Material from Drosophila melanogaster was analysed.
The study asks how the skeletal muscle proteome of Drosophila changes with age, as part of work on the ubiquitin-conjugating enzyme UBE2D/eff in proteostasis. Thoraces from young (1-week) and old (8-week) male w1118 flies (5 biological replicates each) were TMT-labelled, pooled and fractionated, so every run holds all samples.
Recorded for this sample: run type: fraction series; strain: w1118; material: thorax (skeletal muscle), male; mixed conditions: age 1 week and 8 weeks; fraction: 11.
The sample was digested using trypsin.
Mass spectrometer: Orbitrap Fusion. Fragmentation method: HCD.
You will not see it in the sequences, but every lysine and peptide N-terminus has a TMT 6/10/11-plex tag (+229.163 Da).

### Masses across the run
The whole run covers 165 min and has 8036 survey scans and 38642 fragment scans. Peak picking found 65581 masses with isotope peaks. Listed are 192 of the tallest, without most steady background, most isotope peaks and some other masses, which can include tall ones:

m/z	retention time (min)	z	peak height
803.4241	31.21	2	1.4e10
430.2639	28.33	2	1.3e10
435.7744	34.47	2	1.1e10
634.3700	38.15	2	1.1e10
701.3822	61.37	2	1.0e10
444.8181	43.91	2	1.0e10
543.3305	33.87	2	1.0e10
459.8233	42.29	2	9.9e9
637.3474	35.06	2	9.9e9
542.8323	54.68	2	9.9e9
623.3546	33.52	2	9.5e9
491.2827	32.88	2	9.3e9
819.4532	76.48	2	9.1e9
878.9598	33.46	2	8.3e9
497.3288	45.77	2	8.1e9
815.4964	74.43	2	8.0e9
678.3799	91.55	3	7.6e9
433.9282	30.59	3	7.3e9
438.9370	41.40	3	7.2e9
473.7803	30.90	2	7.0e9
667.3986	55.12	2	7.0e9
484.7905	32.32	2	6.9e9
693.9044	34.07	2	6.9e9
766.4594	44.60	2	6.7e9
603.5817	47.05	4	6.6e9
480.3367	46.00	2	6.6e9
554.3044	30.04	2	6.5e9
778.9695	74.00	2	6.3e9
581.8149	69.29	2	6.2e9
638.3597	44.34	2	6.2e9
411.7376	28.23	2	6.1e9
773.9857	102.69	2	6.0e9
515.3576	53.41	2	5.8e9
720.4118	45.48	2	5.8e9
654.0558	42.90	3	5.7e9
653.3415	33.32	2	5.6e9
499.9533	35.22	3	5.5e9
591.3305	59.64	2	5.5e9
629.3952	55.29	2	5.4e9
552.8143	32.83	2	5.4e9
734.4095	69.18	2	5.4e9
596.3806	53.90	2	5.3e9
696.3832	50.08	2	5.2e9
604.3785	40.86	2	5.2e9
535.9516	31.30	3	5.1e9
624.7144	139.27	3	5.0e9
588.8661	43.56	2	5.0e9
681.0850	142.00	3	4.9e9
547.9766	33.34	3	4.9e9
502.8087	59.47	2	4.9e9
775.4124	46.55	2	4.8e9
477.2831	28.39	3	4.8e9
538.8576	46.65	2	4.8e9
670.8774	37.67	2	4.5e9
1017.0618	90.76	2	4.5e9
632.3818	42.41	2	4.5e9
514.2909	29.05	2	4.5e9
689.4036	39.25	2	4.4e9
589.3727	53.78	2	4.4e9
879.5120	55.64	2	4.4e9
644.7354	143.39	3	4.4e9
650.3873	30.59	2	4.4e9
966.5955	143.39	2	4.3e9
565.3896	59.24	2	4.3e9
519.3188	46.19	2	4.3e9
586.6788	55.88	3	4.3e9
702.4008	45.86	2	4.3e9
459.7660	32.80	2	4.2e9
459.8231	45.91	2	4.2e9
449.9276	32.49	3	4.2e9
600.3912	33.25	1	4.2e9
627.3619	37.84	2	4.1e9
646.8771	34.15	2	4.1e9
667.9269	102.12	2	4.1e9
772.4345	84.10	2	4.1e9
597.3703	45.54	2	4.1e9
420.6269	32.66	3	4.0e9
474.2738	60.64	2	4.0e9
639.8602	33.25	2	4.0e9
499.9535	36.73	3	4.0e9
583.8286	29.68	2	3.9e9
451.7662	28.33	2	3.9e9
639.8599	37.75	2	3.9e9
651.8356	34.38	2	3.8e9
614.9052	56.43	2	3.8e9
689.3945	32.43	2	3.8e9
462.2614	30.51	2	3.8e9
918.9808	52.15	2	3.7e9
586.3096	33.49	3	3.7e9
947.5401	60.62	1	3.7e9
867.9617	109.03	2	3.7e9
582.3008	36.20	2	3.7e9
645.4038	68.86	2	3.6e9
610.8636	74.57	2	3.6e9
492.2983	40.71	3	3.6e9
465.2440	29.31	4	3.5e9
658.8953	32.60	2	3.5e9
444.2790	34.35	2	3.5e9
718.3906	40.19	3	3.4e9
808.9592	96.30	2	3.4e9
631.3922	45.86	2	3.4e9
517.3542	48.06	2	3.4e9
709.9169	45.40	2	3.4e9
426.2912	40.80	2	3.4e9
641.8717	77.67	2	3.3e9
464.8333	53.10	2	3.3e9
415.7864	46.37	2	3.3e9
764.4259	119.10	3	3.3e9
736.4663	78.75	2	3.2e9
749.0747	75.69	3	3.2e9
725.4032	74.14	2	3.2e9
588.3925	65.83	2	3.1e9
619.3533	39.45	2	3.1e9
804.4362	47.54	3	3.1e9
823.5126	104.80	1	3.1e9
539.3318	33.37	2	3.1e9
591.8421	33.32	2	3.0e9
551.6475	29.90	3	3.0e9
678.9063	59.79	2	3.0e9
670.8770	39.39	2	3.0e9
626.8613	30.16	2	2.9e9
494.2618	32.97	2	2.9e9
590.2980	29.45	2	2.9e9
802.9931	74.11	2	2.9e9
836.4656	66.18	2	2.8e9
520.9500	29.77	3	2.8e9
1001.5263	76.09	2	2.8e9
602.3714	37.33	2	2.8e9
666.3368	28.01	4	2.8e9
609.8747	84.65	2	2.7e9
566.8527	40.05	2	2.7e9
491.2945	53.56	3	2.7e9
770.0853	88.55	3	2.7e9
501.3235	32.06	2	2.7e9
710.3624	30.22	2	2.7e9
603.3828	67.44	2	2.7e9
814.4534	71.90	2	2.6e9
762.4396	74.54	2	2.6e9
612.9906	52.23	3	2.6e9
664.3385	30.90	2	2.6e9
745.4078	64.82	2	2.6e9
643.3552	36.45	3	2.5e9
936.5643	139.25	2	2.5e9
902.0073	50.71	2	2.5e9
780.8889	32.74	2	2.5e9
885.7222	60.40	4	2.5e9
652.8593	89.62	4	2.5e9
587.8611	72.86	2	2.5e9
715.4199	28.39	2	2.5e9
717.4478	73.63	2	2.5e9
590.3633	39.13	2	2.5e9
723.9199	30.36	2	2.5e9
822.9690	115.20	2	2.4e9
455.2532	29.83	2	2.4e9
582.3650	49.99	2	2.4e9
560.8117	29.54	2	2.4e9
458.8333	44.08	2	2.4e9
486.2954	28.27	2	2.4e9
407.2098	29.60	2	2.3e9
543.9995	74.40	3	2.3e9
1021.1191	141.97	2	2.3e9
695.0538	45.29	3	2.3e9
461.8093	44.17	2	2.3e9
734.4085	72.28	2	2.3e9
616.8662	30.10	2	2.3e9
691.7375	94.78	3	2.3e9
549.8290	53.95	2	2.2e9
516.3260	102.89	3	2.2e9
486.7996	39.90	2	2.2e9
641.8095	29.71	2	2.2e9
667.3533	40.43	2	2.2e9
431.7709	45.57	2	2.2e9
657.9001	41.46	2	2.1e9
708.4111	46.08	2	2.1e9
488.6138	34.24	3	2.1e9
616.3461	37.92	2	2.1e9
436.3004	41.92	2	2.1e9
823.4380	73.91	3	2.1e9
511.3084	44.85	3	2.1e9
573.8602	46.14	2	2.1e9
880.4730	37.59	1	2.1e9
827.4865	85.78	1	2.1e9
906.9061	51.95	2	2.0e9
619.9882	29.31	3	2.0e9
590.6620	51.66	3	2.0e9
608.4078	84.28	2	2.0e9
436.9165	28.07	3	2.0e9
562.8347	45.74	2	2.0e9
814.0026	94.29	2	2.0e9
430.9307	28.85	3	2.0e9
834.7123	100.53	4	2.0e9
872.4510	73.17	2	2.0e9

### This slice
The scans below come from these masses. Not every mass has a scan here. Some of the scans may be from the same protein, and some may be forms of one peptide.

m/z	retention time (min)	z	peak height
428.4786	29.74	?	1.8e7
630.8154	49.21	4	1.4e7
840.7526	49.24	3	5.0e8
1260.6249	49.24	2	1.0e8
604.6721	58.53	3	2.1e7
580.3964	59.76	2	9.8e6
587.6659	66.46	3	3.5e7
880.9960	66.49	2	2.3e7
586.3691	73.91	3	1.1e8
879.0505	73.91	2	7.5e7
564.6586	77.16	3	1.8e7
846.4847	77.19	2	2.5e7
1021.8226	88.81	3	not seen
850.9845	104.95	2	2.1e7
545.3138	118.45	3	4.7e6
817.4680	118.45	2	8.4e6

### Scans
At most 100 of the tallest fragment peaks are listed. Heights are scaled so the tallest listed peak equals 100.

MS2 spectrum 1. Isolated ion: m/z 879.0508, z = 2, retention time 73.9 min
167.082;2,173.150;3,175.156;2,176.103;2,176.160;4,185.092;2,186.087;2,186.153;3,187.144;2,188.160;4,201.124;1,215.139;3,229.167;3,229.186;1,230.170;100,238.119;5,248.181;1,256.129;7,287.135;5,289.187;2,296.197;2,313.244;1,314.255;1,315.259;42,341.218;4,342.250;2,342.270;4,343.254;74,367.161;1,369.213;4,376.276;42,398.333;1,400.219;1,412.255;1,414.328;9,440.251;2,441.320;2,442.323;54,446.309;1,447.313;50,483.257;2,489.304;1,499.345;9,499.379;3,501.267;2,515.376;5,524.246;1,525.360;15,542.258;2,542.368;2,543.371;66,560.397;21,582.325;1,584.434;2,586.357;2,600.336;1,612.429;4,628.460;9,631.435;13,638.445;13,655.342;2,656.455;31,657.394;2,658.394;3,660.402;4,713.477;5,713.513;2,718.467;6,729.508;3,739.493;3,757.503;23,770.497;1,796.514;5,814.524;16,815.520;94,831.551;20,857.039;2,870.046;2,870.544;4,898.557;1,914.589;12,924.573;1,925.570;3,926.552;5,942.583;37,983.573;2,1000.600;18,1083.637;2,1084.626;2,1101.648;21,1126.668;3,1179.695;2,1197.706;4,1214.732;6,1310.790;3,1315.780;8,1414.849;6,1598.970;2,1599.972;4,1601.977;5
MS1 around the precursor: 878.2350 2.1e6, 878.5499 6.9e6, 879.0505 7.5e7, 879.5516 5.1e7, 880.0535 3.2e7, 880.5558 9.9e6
Proposed peptide: IVTITGQPSAIAK
Conf.: firm
Interpreted peaks: {"cleaved tag": 230.170, "y6": 815.520, "b1": 343.254, "b3": 543.371, "b2": 442.323, "y2": 447.313, "a1": 315.259, "y1": 376.276, "b7": 942.583, "b4": 656.455, "b5": 757.503, "y9": 1101.648, "y3": 560.397, "y8": 1000.600, "b6": 814.524, "b3-H2O": 525.360, "b4-H2O": 638.445, "y4": 631.435, "a7": 914.589, "a2": 414.328, "a4": 628.460, "y11": 1315.780, "PSA internal": 256.129, "y12": 1414.849, "y10": 1214.732, "y5": 718.467, "a3": 515.376, "b6-H2O": 796.514, "TGQ internal": 287.135, "PSA-H2O internal": 238.119, "y7-NH3": 926.552, "PSAI internal": 369.213, "b10": 1197.706, "precursor-NH3²⁺": 870.544, "b5-H2O": 739.493, "b9": 1126.668, "y11²⁺": 658.394, "TI internal": 215.139, "a5": 729.508, "b11": 1310.790, "PSAIA internal": 440.251, "precursor-H2O²⁺": 870.046, "TI-CO internal": 187.144, "PS internal": 185.092, "PS-H2O internal": 167.082, "GQ internal": 186.087, "y9-NH3": 1084.626, "b10-H2O": 1179.695, "y8-NH3": 983.573, "y9-H2O": 1083.637, "ITGQ internal": 400.219, "b7-H2O": 924.573, "VT internal": 201.124}

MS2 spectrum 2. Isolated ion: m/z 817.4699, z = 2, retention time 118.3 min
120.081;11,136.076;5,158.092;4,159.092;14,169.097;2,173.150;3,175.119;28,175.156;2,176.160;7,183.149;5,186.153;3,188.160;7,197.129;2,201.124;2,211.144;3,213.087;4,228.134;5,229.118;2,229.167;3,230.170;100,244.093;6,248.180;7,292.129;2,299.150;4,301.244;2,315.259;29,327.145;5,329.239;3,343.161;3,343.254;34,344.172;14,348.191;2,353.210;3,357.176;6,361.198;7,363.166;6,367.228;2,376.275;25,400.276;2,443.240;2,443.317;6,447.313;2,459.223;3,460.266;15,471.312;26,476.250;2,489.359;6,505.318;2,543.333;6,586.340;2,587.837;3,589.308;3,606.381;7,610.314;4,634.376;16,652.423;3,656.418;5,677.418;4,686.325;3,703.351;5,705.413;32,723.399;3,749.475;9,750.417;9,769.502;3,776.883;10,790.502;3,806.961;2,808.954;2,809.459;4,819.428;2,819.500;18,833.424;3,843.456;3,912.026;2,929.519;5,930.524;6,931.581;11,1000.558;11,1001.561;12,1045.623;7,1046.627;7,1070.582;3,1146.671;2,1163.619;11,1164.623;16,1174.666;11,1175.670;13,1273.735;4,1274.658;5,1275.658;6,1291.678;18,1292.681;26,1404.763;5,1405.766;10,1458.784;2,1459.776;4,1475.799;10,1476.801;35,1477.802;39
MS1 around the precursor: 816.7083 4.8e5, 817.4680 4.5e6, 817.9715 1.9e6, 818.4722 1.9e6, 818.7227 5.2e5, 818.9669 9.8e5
Proposed peptide: IQYAILNEVWR
Conf.: firm
Interpreted peaks: {"cleaved tag": 230.170, "b1": 343.254, "b4": 705.413, "a1": 315.259, "y1": 175.119, "y10 M+1": 1292.681, "b2": 471.312, "y10": 1291.678, "y9 M+1": 1164.623, "b3": 634.376, "y3": 460.266, "immonium W": 159.092, "y2-NH3": 344.172, "b8 M+1": 1175.670, "y8 M+1": 1001.561, "b6": 931.581, "y9": 1163.619, "y8": 1000.558, "b8": 1174.666, "y2": 361.198, "a3": 606.381, "b7 M+1": 1046.627, "b7": 1045.623, "LNE internal": 357.176, "y7 M+1": 930.524, "y10-NH3 M+1": 1275.658, "a2": 443.317, "QYA internal": 363.166, "y7": 929.519, "y10-NH3": 1274.658, "immonium Y": 136.076, "y5": 703.351, "y1-NH3": 158.092, "precursor-NH3²⁺ M+1": 809.459, "b9": 1273.735, "a4": 677.418, "y4": 589.308, "y5-NH3": 686.325, "NEV internal": 343.161, "y3-NH3": 443.240, "QYAI internal": 476.250, "precursor-NH3²⁺": 808.954, "a8": 1146.671, "YAI internal": 348.191}

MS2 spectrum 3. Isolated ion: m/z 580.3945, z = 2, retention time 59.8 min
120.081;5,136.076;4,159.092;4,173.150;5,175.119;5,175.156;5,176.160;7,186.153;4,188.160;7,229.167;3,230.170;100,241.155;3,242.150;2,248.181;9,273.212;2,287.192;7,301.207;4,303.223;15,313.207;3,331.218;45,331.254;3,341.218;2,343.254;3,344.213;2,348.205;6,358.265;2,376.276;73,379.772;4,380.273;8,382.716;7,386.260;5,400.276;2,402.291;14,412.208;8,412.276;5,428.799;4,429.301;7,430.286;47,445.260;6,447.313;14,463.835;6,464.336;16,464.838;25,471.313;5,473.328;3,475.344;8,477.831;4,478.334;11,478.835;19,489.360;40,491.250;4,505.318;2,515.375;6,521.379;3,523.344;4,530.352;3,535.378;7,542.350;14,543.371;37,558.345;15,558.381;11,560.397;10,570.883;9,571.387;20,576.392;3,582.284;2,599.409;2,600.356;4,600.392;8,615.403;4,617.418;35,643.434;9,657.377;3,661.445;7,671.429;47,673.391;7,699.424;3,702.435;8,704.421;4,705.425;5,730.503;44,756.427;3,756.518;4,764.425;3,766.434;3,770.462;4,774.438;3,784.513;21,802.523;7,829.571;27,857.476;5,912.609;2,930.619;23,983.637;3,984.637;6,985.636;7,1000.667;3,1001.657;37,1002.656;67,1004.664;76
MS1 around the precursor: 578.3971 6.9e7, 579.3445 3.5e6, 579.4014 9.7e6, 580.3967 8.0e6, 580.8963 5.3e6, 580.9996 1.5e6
Proposed peptide: no confident match

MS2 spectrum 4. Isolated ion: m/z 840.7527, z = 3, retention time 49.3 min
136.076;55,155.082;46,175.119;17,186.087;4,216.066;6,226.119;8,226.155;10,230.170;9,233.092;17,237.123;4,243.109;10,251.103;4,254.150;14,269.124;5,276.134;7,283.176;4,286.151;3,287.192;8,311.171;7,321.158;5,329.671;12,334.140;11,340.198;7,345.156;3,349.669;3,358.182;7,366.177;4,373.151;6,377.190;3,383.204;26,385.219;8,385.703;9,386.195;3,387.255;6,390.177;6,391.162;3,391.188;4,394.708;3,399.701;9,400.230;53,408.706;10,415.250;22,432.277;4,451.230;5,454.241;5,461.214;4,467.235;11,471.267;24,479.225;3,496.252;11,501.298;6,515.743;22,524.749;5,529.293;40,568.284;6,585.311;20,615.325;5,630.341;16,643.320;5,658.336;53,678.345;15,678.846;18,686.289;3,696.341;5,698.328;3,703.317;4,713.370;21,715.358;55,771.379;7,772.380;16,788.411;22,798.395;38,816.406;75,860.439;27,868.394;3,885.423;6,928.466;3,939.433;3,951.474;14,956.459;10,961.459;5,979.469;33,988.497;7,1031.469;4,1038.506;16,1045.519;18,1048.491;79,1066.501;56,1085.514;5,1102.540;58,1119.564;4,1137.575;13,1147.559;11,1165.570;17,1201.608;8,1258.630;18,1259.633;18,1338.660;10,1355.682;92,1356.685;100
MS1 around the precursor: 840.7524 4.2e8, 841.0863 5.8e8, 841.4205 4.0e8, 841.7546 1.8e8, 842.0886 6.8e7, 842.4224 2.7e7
Proposed peptide: GQNEGTYSVPGVGGQFQNAPQR
Conf.: firm
Interpreted peaks: {"y13 M+1": 1356.685, "y13": 1355.682, "b8-H2O": 1048.491, "b6": 816.406, "y10": 1102.540, "b8": 1066.501, "b5": 715.358, "immonium Y": 136.076, "b4": 658.336, "y3": 400.230, "PG internal": 155.082, "b3": 529.293, "b6-H2O": 798.395, "b7": 979.469, "y7": 860.439, "y3-NH3": 383.204, "y4": 471.267, "a6": 788.411, "b2": 415.250, "y6": 713.370, "y5": 585.311, "y9": 1045.519, "y12 M+1": 1259.633, "y13²⁺ M+1": 678.846, "y12": 1258.630, "YS-H2O internal": 233.092, "b9": 1165.570, "y1": 175.119, "a8": 1038.506, "a4": 630.341, "y13²⁺": 678.345, "VPG internal": 254.150, "a7": 951.474, "a9": 1137.575, "b9-H2O": 1147.559, "PGVGGQ internal": 496.252, "QN internal": 243.109, "y13-NH3": 1338.660, "cleaved tag": 230.170, "b1": 287.192, "PQ internal": 226.119, "y11": 1201.608, "PGVG internal": 311.171, "QF internal": 276.134, "y8": 988.497, "y5-NH3": 568.284, "a2": 387.255, "FQN internal": 390.177, "a3": 501.298, "y10-NH3": 1085.514, "y4-NH3": 454.241, "y6-NH3": 696.341, "b7-H2O": 961.459, "GQFQ internal": 461.214, "GQ internal": 186.087, "YS internal": 251.103, "b5-NH3": 698.328, "y2-NH3": 286.151}

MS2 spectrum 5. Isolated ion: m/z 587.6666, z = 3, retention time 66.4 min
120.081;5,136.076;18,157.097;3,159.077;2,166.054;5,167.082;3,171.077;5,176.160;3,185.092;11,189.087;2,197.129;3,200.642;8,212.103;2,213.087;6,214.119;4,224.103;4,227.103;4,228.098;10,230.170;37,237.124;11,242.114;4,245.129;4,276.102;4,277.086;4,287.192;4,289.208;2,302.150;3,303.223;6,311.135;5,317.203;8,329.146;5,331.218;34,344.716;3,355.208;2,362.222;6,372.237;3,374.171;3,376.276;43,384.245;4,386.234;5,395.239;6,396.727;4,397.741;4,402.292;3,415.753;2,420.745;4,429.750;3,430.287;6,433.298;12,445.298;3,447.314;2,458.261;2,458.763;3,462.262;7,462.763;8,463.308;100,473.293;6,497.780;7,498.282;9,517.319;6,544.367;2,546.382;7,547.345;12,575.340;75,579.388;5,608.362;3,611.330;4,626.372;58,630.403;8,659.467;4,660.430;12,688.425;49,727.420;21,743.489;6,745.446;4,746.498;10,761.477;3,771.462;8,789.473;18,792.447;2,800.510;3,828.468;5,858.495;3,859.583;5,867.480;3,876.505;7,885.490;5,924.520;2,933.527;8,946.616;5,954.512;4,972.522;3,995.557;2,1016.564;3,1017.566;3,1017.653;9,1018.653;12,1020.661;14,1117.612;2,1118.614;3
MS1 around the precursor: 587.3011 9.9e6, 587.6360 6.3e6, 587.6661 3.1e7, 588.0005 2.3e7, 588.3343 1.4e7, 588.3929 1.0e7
Proposed peptide: TPFLTSGTTYSK
Conf.: firm
Interpreted peaks: {"y2": 463.308, "b3": 575.340, "y3": 626.372, "b4": 688.425, "y1": 376.276, "cleaved tag": 230.170, "b1": 331.218, "y4": 727.420, "b5": 789.473, "immonium Y": 136.076, "a4": 660.430, "a3": 547.345, "b7": 933.527, "b5-H2O": 771.462, "b6": 876.505, "a1": 303.223, "y6": 885.490, "y5": 828.468, "TS-H2O internal": 171.077, "immonium F": 120.081, "y7-H2O": 954.512, "PF internal": 245.129, "b8-H2O M+1": 1017.566, "y6-H2O": 867.480, "b8-H2O": 1016.564, "y2-H2O": 445.298, "y7": 972.522, "y3-H2O": 608.362, "a5": 761.477, "b6-H2O": 858.495, "GT internal": 159.077, "y4-H2O²⁺": 355.208, "TS internal": 189.087, "b9-H2O": 1117.612}
Looks chimeric with: SISLIGK, 2+, precursor 588.39. Ions: b2 430.287, y2 433.298, b3 517.319, y3 546.382, b4 630.403, y4 659.467, b5 743.489, y5 746.498, b6 800.510, y6 859.583

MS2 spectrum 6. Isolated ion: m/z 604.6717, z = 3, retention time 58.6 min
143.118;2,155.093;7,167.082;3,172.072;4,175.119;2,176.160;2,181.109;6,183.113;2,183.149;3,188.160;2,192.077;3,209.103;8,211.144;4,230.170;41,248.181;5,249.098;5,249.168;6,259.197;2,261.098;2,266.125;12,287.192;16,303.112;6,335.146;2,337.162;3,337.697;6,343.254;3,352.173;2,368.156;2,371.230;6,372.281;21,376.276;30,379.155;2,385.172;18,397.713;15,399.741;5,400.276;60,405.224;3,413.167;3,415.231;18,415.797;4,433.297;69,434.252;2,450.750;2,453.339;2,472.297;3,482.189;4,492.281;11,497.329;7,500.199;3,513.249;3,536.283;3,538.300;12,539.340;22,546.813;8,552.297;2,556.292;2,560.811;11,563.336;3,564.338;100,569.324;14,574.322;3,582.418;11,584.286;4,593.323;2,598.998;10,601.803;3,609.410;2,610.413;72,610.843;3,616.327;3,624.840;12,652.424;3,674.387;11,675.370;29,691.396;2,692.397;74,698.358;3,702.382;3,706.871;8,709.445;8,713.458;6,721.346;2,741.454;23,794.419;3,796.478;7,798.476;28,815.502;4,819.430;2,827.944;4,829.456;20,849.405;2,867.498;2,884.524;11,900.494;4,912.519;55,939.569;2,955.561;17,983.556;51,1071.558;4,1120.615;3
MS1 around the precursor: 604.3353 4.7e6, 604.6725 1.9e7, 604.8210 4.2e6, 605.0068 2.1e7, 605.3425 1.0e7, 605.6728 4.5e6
Proposed peptide: GLPLMGNAHQMGK
Conf.: firm
Interpreted peaks: {"y3": 564.338, "y4": 692.397, "b4": 610.413, "y2": 433.297, "b2": 400.276, "b7": 912.519, "b8": 983.556, "cleaved tag": 230.170, "y1": 376.276, "y4-NH3": 675.370, "b6": 798.476, "b5": 741.454, "a2": 372.281, "y5": 829.456, "y5²⁺": 415.231, "a8": 955.561, "b1": 287.192, "HQ internal": 266.125, "b10²⁺": 624.840, "b9²⁺": 560.811, "a4": 582.418, "y4-H2O": 674.387, "a7": 884.524, "precursor-NH3³⁺": 598.998, "AH internal": 209.103, "y11²⁺": 706.871, "b3": 497.329, "a5": 713.458, "MGN internal": 303.112, "AH-CO internal": 181.109, "LP internal": 211.144, "y8": 1071.558, "PLMGNA internal": 584.286, "y6": 900.494, "GN internal": 172.072, "LP-CO internal": 183.149, "PLMGN internal": 513.249, "AHQ internal": 337.162, "y11-NH3²⁺": 698.358, "y8²⁺": 536.283, "b9": 1120.615, "b10-NH3²⁺": 616.327, "y9²⁺": 601.803, "y6²⁺": 450.750, "a1": 259.197, "b9-NH3²⁺": 552.297}

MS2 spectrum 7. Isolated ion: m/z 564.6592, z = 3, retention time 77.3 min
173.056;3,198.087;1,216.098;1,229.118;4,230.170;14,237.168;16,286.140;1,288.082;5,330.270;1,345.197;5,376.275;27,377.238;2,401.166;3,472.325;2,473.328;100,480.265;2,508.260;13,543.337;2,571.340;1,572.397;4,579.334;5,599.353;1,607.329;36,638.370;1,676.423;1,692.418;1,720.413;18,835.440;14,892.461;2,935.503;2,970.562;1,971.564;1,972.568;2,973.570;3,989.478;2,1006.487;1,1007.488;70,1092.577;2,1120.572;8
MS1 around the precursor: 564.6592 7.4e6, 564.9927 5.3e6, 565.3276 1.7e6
Proposed peptide: DYVIDGDLVPK
Conf.: good
Other possibilities: DYVIDGDIVPK - speculative
Interpreted peaks for the first candidate: {"y2": 473.328, "b7": 1007.488, "b3": 607.329, "y1": 376.275, "b4": 720.413, "y2²⁺": 237.168, "cleaved tag": 230.170, "b5": 835.440, "b2": 508.260, "b8": 1120.572, "DGD internal": 288.082, "b1": 345.197, "a3": 579.334, "y3": 572.397, "ID internal": 229.118, "IDGD internal": 401.166, "DG internal": 173.056, "b7-H2O": 989.478, "a2": 480.265, "b6": 892.461, "a8": 1092.577, "a4": 692.418, "IDG internal": 286.140}

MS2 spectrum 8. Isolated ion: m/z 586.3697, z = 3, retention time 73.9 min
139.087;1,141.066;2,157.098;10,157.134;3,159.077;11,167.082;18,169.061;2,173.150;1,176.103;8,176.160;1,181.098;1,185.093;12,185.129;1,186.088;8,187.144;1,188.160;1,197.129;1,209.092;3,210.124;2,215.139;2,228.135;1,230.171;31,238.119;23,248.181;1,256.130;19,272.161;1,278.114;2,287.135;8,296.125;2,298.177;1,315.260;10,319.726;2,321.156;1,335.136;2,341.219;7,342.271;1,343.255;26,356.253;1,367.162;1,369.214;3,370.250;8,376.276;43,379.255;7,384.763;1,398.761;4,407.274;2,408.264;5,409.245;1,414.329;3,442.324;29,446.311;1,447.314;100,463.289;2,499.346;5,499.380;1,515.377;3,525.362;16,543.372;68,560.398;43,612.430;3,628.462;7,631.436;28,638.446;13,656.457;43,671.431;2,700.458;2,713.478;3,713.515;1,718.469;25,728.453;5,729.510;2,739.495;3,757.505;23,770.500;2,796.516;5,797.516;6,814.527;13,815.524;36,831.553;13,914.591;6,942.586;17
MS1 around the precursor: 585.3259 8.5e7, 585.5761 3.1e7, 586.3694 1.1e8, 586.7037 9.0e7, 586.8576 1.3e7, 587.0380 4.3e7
Same neutral mass as scan 1, at another charge and at about the same time. The peaks in common include that scan's b6, b7, y1, y2, y3, y4, y5 and y6.
Proposed peptide: IVTITGQPSAIAK
Conf.: firm
Interpreted peaks: {"y2": 447.314, "b3": 543.372, "y1": 376.276, "b4": 656.457, "y3": 560.398, "y6": 815.524, "cleaved tag": 230.171, "b2": 442.324, "y4": 631.436, "b1": 343.255, "y5": 718.469, "PSA-H2O internal": 238.119, "b5": 757.505, "PSA internal": 256.130, "PS-H2O internal": 167.082, "b7": 942.586, "b3-H2O": 525.362, "b4-H2O": 638.446, "b6": 814.527, "PS internal": 185.093, "TG internal": 159.077, "a1": 315.260, "PS-CO internal": 157.098, "GQ internal": 186.088, "TGQ internal": 287.135, "a4": 628.462, "y6-H2O": 797.516, "a7": 914.591, "b6-H2O": 796.516, "y6²⁺": 408.264, "PSAI internal": 369.214, "b5-H2O": 739.495, "AI-CO internal": 157.134, "a2": 414.329, "a3": 515.377, "y5-H2O": 700.458, "TG-H2O internal": 141.066, "TI internal": 215.139, "y7-H2O²⁺": 463.289, "a5": 729.510, "AI internal": 185.129, "TI-CO internal": 187.144, "ITG internal": 272.161, "TI-H2O internal": 197.129}

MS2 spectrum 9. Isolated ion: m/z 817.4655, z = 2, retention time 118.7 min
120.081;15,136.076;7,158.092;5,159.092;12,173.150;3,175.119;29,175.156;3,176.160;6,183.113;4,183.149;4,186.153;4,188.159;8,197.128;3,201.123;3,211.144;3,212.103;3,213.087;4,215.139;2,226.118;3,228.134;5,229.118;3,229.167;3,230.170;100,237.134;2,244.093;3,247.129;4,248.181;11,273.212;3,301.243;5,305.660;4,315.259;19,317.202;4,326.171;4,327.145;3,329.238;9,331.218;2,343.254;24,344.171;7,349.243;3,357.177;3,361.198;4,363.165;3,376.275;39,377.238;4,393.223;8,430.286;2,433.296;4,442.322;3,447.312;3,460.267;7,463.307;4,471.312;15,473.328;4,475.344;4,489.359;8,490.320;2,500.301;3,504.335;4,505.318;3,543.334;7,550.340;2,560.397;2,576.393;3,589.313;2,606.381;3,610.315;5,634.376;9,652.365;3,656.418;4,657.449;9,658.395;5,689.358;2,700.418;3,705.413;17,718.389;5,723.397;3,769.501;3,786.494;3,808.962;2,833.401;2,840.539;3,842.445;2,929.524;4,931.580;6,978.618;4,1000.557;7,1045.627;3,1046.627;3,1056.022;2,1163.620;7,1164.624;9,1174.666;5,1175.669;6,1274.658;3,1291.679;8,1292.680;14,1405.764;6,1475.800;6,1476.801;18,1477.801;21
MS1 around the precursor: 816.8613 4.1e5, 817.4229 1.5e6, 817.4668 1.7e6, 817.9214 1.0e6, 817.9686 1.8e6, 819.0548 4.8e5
The same precursor as scan 2 and at about the same time. Shared peaks include that scan's y1, y2, y3, y4, y7, y8, y9 and y10.
Proposed peptide: IQYAILNEVWR
Conf.: firm
Interpreted peaks: {"cleaved tag": 230.170, "y1": 175.119, "b1": 343.254, "a1": 315.259, "b4": 705.413, "b2": 471.312, "immonium W": 159.092, "b3": 634.376, "y9 M+1": 1164.624, "y10": 1291.679, "y8": 1000.557, "immonium Y": 136.076, "y3": 460.267, "y9": 1163.620, "y2-NH3": 344.171, "b8 M+1": 1175.669, "b6": 931.580, "y1-NH3": 158.092, "b8": 1174.666, "y7": 929.524, "y2": 361.198, "y10-NH3": 1274.658, "b7 M+1": 1046.627, "QYA internal": 363.165, "a3": 606.381, "b7": 1045.627, "LNE internal": 357.177, "y4": 589.313}

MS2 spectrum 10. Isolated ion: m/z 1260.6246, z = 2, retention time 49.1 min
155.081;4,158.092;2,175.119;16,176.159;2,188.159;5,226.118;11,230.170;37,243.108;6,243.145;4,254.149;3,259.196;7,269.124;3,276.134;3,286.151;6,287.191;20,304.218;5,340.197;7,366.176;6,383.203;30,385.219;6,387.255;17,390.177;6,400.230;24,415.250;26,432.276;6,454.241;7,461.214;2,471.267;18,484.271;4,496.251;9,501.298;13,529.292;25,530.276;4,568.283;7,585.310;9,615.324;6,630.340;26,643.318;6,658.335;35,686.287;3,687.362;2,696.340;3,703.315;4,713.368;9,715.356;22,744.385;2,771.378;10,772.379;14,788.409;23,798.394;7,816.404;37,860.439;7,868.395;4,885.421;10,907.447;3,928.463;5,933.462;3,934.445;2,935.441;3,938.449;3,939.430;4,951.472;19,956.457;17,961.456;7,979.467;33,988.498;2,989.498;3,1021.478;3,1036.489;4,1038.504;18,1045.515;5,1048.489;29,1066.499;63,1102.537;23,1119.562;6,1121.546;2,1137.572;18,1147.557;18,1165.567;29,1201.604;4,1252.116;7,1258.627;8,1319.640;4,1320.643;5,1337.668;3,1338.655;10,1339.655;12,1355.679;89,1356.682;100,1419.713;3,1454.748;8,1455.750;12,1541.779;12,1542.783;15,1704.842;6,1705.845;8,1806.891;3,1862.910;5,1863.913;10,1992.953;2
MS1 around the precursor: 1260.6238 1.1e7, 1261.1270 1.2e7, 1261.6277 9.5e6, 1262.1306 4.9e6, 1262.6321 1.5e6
The same neutral mass as scan 4, at another charge and at about the same time. Shared peaks include scan 4's y6, y7, y8, y9, y10, y11, y12 and y13.
Proposed peptide: GQNEGTYSVPGVGGQFQNAPQR
Conf.: firm
Interpreted peaks: {"y13 M+1": 1356.682, "y13": 1355.679, "b8": 1066.499, "b6": 816.404, "cleaved tag": 230.170, "b4": 658.335, "b7": 979.467, "y3-NH3": 383.203, "b8-H2O": 1048.489, "b9": 1165.567, "a4": 630.340, "b2": 415.250, "b3": 529.292, "y3": 400.230, "a6": 788.409, "y10": 1102.537, "b5": 715.356, "b1": 287.191, "a7": 951.472, "a9": 1137.572, "y4": 471.267, "b9-H2O": 1147.557, "a8": 1038.504, "a2": 387.255, "y1": 175.119, "y15 M+1": 1542.783, "a3": 501.298, "y14 M+1": 1455.750, "y13-NH3 M+1": 1339.655, "y15": 1541.779, "PQ internal": 226.118, "y13-NH3": 1338.655, "y18 M+1": 1863.913, "y5": 585.310, "y6": 713.368, "PGVGGQ internal": 496.251, "y16 M+1": 1705.845, "y14": 1454.748, "y12": 1258.627, "y5-NH3": 568.283, "b6-H2O": 798.394, "precursor-NH3²⁺": 1252.116, "y4-NH3": 454.241, "y7": 860.439, "b7-H2O": 961.456, "a1": 259.196, "y16": 1704.842, "FQN internal": 390.177, "y2-NH3": 286.151, "QN internal": 243.108, "y9": 1045.515, "b11 M+1": 1320.643, "y18": 1862.910, "b11": 1319.640, "PG internal": 155.081, "y11": 1201.604, "QF internal": 276.134, "VPG internal": 254.149, "y8 M+1": 989.498, "y6-NH3": 696.340, "y8": 988.498, "a5": 687.362, "y1-NH3": 158.092, "GQFQ internal": 461.214}

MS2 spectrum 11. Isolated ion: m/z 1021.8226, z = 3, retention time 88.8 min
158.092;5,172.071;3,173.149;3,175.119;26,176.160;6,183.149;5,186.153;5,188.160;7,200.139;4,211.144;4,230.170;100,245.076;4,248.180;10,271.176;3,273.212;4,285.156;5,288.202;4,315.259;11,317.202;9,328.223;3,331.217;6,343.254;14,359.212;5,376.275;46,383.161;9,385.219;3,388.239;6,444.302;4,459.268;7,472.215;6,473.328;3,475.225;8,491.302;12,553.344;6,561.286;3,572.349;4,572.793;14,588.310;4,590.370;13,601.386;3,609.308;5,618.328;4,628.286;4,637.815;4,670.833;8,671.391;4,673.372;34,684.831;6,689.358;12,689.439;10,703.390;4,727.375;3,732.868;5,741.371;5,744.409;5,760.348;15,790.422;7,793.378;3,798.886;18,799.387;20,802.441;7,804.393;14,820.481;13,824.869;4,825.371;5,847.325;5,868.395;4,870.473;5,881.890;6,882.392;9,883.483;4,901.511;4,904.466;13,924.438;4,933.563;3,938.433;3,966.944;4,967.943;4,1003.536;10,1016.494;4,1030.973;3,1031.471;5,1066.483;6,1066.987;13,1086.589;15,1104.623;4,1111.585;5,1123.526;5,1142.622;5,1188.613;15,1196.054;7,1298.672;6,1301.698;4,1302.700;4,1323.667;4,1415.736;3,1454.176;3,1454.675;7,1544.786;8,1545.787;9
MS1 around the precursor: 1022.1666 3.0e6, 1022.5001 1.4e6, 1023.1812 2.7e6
Proposed peptide: ITNDAREDEMDENLGQVNSMLGNLR
Conf.: firm
Interpreted peaks: {"cleaved tag": 230.170, "b4": 673.372, "y1": 175.119, "b11²⁺": 760.348, "y11": 1188.613, "b8²⁺": 572.793, "b1": 343.254, "y8": 904.466, "a1": 315.259, "y9": 1003.536, "y14 M+1": 1545.787, "b13²⁺ M+1": 882.392, "y14": 1544.786, "y7": 790.422, "y21²⁺": 1196.054, "y4": 459.268, "DARE internal": 472.215, "b13²⁺": 881.890, "NLG internal": 285.156, "b16²⁺ M+1": 1031.471, "b5": 744.409, "b12²⁺ M+1": 825.371, "y1-NH3": 158.092, "y5": 572.349, "b2": 444.302, "y6": 703.390, "b15²⁺": 966.944, "b6-NH3": 883.483, "y2": 288.202, "y12 M+1": 1302.700, "b12²⁺": 824.869, "y12": 1301.698, "b14²⁺": 938.433, "y3-NH3": 385.219, "b16²⁺": 1030.973, "b5-NH3": 727.375, "y2-NH3": 271.176, "y13": 1415.736}

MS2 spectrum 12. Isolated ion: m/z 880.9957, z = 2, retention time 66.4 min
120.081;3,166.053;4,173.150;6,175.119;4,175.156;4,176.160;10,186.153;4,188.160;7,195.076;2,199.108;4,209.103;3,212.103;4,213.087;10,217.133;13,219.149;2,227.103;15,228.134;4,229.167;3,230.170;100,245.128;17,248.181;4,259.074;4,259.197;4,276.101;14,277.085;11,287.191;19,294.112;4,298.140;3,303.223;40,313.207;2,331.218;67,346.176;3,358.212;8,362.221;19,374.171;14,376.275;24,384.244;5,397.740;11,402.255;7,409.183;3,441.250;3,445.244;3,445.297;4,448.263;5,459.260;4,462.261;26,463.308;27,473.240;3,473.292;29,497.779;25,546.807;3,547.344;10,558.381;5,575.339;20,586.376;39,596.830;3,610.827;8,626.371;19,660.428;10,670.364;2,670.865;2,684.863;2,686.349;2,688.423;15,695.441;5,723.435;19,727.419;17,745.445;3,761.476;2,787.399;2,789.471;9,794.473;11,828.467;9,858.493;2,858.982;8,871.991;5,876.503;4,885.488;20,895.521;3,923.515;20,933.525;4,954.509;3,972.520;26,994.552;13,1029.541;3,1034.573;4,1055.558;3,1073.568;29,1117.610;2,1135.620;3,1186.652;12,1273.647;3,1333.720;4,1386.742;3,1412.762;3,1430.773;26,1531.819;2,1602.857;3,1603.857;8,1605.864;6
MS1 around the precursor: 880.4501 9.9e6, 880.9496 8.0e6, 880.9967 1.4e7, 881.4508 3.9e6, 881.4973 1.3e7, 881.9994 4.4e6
Same neutral mass as scan 5, at another charge and at about the same time. Recurring here: that scan's b7, y1, y2, y3, y4, y5, y6 and y7.
Proposed peptide: TPFLTSGTTYSK
Conf.: firm
Interpreted peaks: {"cleaved tag": 230.170, "b1": 331.218, "a1": 303.223, "y8": 1073.568, "y2": 463.308, "y7": 972.520, "y11": 1430.773, "y1": 376.275, "y6": 885.488, "b3": 575.339, "y3": 626.371, "y4": 727.419, "b4": 688.423, "y9": 1186.652, "a3": 547.344, "a4": 660.428, "y5": 828.467, "b5": 789.471, "PFL internal": 358.212, "precursor-H2O²⁺": 871.991, "y10": 1333.720, "y2-H2O": 445.297, "PFLT internal": 459.260, "b8": 1034.573, "b6": 876.503, "b7": 933.525, "y8-H2O": 1055.558, "immonium F": 120.081, "b9": 1135.620, "y7-H2O": 954.509, "y11-H2O": 1412.762, "b9-H2O": 1117.610, "a5": 761.476, "b6-H2O": 858.493}

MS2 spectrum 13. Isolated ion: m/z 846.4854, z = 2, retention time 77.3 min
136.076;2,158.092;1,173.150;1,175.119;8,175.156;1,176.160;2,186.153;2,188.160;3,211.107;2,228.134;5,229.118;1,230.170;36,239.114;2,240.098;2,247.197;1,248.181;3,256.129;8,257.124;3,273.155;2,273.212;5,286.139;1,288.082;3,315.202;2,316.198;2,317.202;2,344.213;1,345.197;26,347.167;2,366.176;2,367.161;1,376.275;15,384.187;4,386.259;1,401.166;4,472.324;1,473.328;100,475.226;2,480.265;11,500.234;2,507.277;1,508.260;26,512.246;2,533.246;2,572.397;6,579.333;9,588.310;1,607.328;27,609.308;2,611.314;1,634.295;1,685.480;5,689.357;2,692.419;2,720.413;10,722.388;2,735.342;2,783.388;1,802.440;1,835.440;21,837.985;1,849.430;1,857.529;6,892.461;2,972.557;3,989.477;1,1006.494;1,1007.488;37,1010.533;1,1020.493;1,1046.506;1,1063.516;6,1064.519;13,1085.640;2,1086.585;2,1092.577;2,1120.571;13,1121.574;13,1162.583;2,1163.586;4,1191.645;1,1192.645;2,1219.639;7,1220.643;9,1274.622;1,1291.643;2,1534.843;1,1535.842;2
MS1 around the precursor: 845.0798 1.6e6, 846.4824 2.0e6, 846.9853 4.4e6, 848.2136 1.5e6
Same neutral mass as scan 7, in a different charge state and at about the same time. The peaks in common include that scan's b4, b5, b6, b7, b8, y1, y2 and y3.
Proposed peptide: DYVIDGDLVPK
Conf.: good
Other possibilities: DYVIDGDIVPK - speculative
Interpreted peaks for the first candidate: {"y2": 473.328, "b7": 1007.488, "cleaved tag": 230.170, "b3": 607.328, "b1": 345.197, "b2": 508.260, "b5": 835.440, "y1": 376.275, "b8 M+1": 1121.574, "b8": 1120.571, "a2": 480.265, "b4": 720.413, "a3": 579.333, "b9 M+1": 1220.643, "b9": 1219.639, "y3": 572.397, "y6": 857.529, "y4": 685.480, "IDGD internal": 401.166, "DGD internal": 288.082, "y7": 972.557, "a8": 1092.577, "y8": 1085.640, "a1": 317.202, "b6": 892.461, "immonium Y": 136.076, "a4": 692.419, "a9 M+1": 1192.645, "IDG internal": 286.139, "a9": 1191.645, "b7-H2O": 989.477, "ID internal": 229.118}

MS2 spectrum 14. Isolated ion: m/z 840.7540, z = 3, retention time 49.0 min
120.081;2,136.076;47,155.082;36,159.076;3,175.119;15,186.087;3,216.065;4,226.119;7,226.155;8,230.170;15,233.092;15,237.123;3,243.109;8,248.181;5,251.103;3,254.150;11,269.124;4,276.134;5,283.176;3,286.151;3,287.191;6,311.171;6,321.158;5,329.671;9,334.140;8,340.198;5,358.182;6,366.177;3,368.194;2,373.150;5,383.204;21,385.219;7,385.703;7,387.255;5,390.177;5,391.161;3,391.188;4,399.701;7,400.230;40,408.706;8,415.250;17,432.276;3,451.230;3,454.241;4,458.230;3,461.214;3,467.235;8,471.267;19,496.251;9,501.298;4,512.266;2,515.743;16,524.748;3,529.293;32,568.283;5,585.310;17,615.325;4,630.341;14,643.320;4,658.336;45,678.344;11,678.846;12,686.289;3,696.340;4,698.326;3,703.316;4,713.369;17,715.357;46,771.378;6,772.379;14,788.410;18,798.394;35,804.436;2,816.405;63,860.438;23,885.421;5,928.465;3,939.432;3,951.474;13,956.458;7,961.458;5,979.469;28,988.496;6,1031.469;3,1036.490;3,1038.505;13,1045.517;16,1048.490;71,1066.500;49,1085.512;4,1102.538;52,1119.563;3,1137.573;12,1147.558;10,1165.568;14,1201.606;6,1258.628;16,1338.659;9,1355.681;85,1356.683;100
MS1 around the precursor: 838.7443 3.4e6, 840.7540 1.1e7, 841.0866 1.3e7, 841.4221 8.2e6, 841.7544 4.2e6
The same precursor as scan 4 and at about the same time. Recurring here: scan 4's y7, y8, y9, y10, y11, y12, y13 and y13²⁺.
Proposed peptide: GQNEGTYSVPGVGGQFQNAPQR
Conf.: firm
Interpreted peaks: {"y13 M+1": 1356.683, "y13": 1355.681, "b8-H2O": 1048.490, "b6": 816.405, "y10": 1102.538, "b8": 1066.500, "immonium Y": 136.076, "b5": 715.357, "b4": 658.336, "y3": 400.230, "PG internal": 155.082, "b6-H2O": 798.394, "b3": 529.293, "b7": 979.469, "y7": 860.438, "y3-NH3": 383.204, "y4": 471.267, "a6": 788.410, "y6": 713.369, "b2": 415.250, "y5": 585.310, "y12": 1258.628, "y9": 1045.517, "y1": 175.119, "cleaved tag": 230.170, "YS-H2O internal": 233.092, "b9": 1165.568, "a4": 630.341, "a7": 951.474, "a8": 1038.505, "y13²⁺ M+1": 678.846, "a9": 1137.573, "VPG internal": 254.150, "y13²⁺": 678.344, "b9-H2O": 1147.558, "y13-NH3": 1338.659, "PGVGGQ internal": 496.251, "QN internal": 243.109, "PQ internal": 226.119, "y11": 1201.606, "y8": 988.496, "b1": 287.191, "PGVG internal": 311.171, "y5-NH3": 568.283, "QF internal": 276.134, "a2": 387.255, "FQN internal": 390.177, "b7-H2O": 961.458, "y10-NH3": 1085.512, "a3": 501.298, "y4-NH3": 454.241, "y6-NH3": 696.340, "GQ internal": 186.087, "GQFQ internal": 461.214, "YS internal": 251.103, "y2-NH3": 286.151, "b5-NH3": 698.326, "GT internal": 159.076, "b3-NH3": 512.266, "PGVGG internal": 368.194, "immonium F": 120.081}

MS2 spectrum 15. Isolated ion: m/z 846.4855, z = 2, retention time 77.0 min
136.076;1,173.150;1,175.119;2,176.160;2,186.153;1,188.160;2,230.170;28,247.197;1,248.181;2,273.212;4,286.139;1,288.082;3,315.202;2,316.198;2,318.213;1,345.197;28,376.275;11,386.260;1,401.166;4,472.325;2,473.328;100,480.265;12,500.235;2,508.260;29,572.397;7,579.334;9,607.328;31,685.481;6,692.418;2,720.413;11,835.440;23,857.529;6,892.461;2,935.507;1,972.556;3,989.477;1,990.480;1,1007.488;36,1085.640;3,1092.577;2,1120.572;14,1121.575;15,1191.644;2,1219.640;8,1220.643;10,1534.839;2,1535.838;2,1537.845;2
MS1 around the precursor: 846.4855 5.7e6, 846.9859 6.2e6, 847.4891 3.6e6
The same precursor as scan 13 and at about the same time. Recurring here: scan 13's b9, y1, y2, y3, y4, y6, y7 and y8.
Proposed peptide: DYVIDGDLVPK
Conf.: good
Other possibilities: DYVIDGDIVPK - speculative
Interpreted peaks for the first candidate: {"y2": 473.328, "b7": 1007.488, "b3": 607.328, "b2": 508.260, "cleaved tag": 230.170, "b1": 345.197, "b5": 835.440, "b8 M+1": 1121.575, "b8": 1120.572, "a2": 480.265, "y1": 376.275, "b4": 720.413, "b9 M+1": 1220.643, "a3": 579.334, "b9": 1219.640, "y3": 572.397, "y6": 857.529, "y4": 685.481, "IDGD internal": 401.166, "y7": 972.556, "DGD internal": 288.082, "y8": 1085.640, "b6": 892.461, "a8": 1092.577, "a9": 1191.644, "a4": 692.418, "IDG internal": 286.139, "immonium Y": 136.076, "b7-H2O M+1": 990.480, "b7-H2O": 989.477}

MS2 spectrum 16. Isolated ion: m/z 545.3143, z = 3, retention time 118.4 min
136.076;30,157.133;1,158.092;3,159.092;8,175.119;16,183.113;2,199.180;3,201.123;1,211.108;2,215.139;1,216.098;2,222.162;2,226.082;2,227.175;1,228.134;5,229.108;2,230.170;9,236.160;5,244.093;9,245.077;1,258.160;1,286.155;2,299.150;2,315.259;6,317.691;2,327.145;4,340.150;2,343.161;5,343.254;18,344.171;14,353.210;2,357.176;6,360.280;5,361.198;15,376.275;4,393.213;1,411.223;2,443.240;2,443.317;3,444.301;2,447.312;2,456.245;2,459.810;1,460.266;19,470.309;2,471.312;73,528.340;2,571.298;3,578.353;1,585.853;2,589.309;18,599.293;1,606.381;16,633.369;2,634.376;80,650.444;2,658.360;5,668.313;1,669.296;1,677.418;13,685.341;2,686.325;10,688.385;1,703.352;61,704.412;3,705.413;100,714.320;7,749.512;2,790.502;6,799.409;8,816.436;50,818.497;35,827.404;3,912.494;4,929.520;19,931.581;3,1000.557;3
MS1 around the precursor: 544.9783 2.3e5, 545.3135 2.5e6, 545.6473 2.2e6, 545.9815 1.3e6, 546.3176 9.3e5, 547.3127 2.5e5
The same neutral mass as scan 2, in a different charge state and at about the same time. Recurring here: scan 2's b6, y1, y2, y3, y4, y5, y7 and y8.
Proposed peptide: IQYAILNEVWR
Conf.: firm
Interpreted peaks: {"b4": 705.413, "b3": 634.376, "b2": 471.312, "y5": 703.352, "y6": 816.436, "b5": 818.497, "immonium Y": 136.076, "y3": 460.266, "y7": 929.520, "b1": 343.254, "y4": 589.309, "y1": 175.119, "a3": 606.381, "y2": 361.198, "y2-NH3": 344.171, "a4": 677.418, "y5-NH3": 686.325, "cleaved tag": 230.170, "NE internal": 244.093, "immonium W": 159.092, "y6-NH3": 799.409, "LNE internal": 357.176, "a1": 315.259, "a5": 790.502, "LN internal": 228.134, "NEV internal": 343.161, "y7-NH3": 912.494, "y4-H2O": 571.298, "y8": 1000.557, "b6": 931.581, "a2": 443.317, "IL-CO internal": 199.180, "y1-NH3": 158.092, "y3-NH3": 443.240, "NE-H2O internal": 226.082, "NE-CO internal": 216.098, "y4-H2O²⁺": 286.155, "y5-H2O": 685.341, "LNEV internal": 456.245, "IL internal": 227.175, "b4-NH3": 688.385}

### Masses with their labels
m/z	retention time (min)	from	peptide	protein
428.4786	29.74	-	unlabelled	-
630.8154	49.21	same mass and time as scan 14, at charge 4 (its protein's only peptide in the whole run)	GQNEGTYSVPGVGGQFQNAPQR	BaraA1 (rests on one peptide)
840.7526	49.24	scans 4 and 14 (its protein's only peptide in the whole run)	GQNEGTYSVPGVGGQFQNAPQR	BaraA1 (rests on one peptide)
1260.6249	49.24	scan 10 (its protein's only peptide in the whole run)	GQNEGTYSVPGVGGQFQNAPQR	BaraA1 (rests on one peptide)
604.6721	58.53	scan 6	GLPLMGNAHQMGK	Cyp4e2
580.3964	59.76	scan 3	unlabelled	-
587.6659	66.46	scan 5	TPFLTSGTTYSK	Mtpbeta
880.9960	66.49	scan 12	TPFLTSGTTYSK	Mtpbeta
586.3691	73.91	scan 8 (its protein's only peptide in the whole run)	IVTITGQPSAIAK	ps (rests on one peptide)
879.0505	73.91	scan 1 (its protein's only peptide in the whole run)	IVTITGQPSAIAK	ps (rests on one peptide)
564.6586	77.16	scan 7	DYVIDGDLVPK	Cyp4e2 (or a close relative)
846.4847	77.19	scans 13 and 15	DYVIDGDLVPK	Cyp4e2 (or a close relative)
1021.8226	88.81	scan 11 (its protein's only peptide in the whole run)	ITNDAREDEMDENLGQVNSMLGNLR	Snap24 (rests on one peptide)
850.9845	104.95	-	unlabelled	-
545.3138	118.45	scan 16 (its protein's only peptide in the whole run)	IQYAILNEVWR	Had2 (rests on one peptide)
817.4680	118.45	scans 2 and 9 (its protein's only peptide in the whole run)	IQYAILNEVWR	Had2 (rests on one peptide)

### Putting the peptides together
- Scans 6, 7, 13 and 15: 2 peptides of Cytochrome P450 4e2 (Cyp4e2, Q27606). These scans cover residues 38-50 and 385-395 of its 526 residues. 1 of the peptides could also come from a close relative.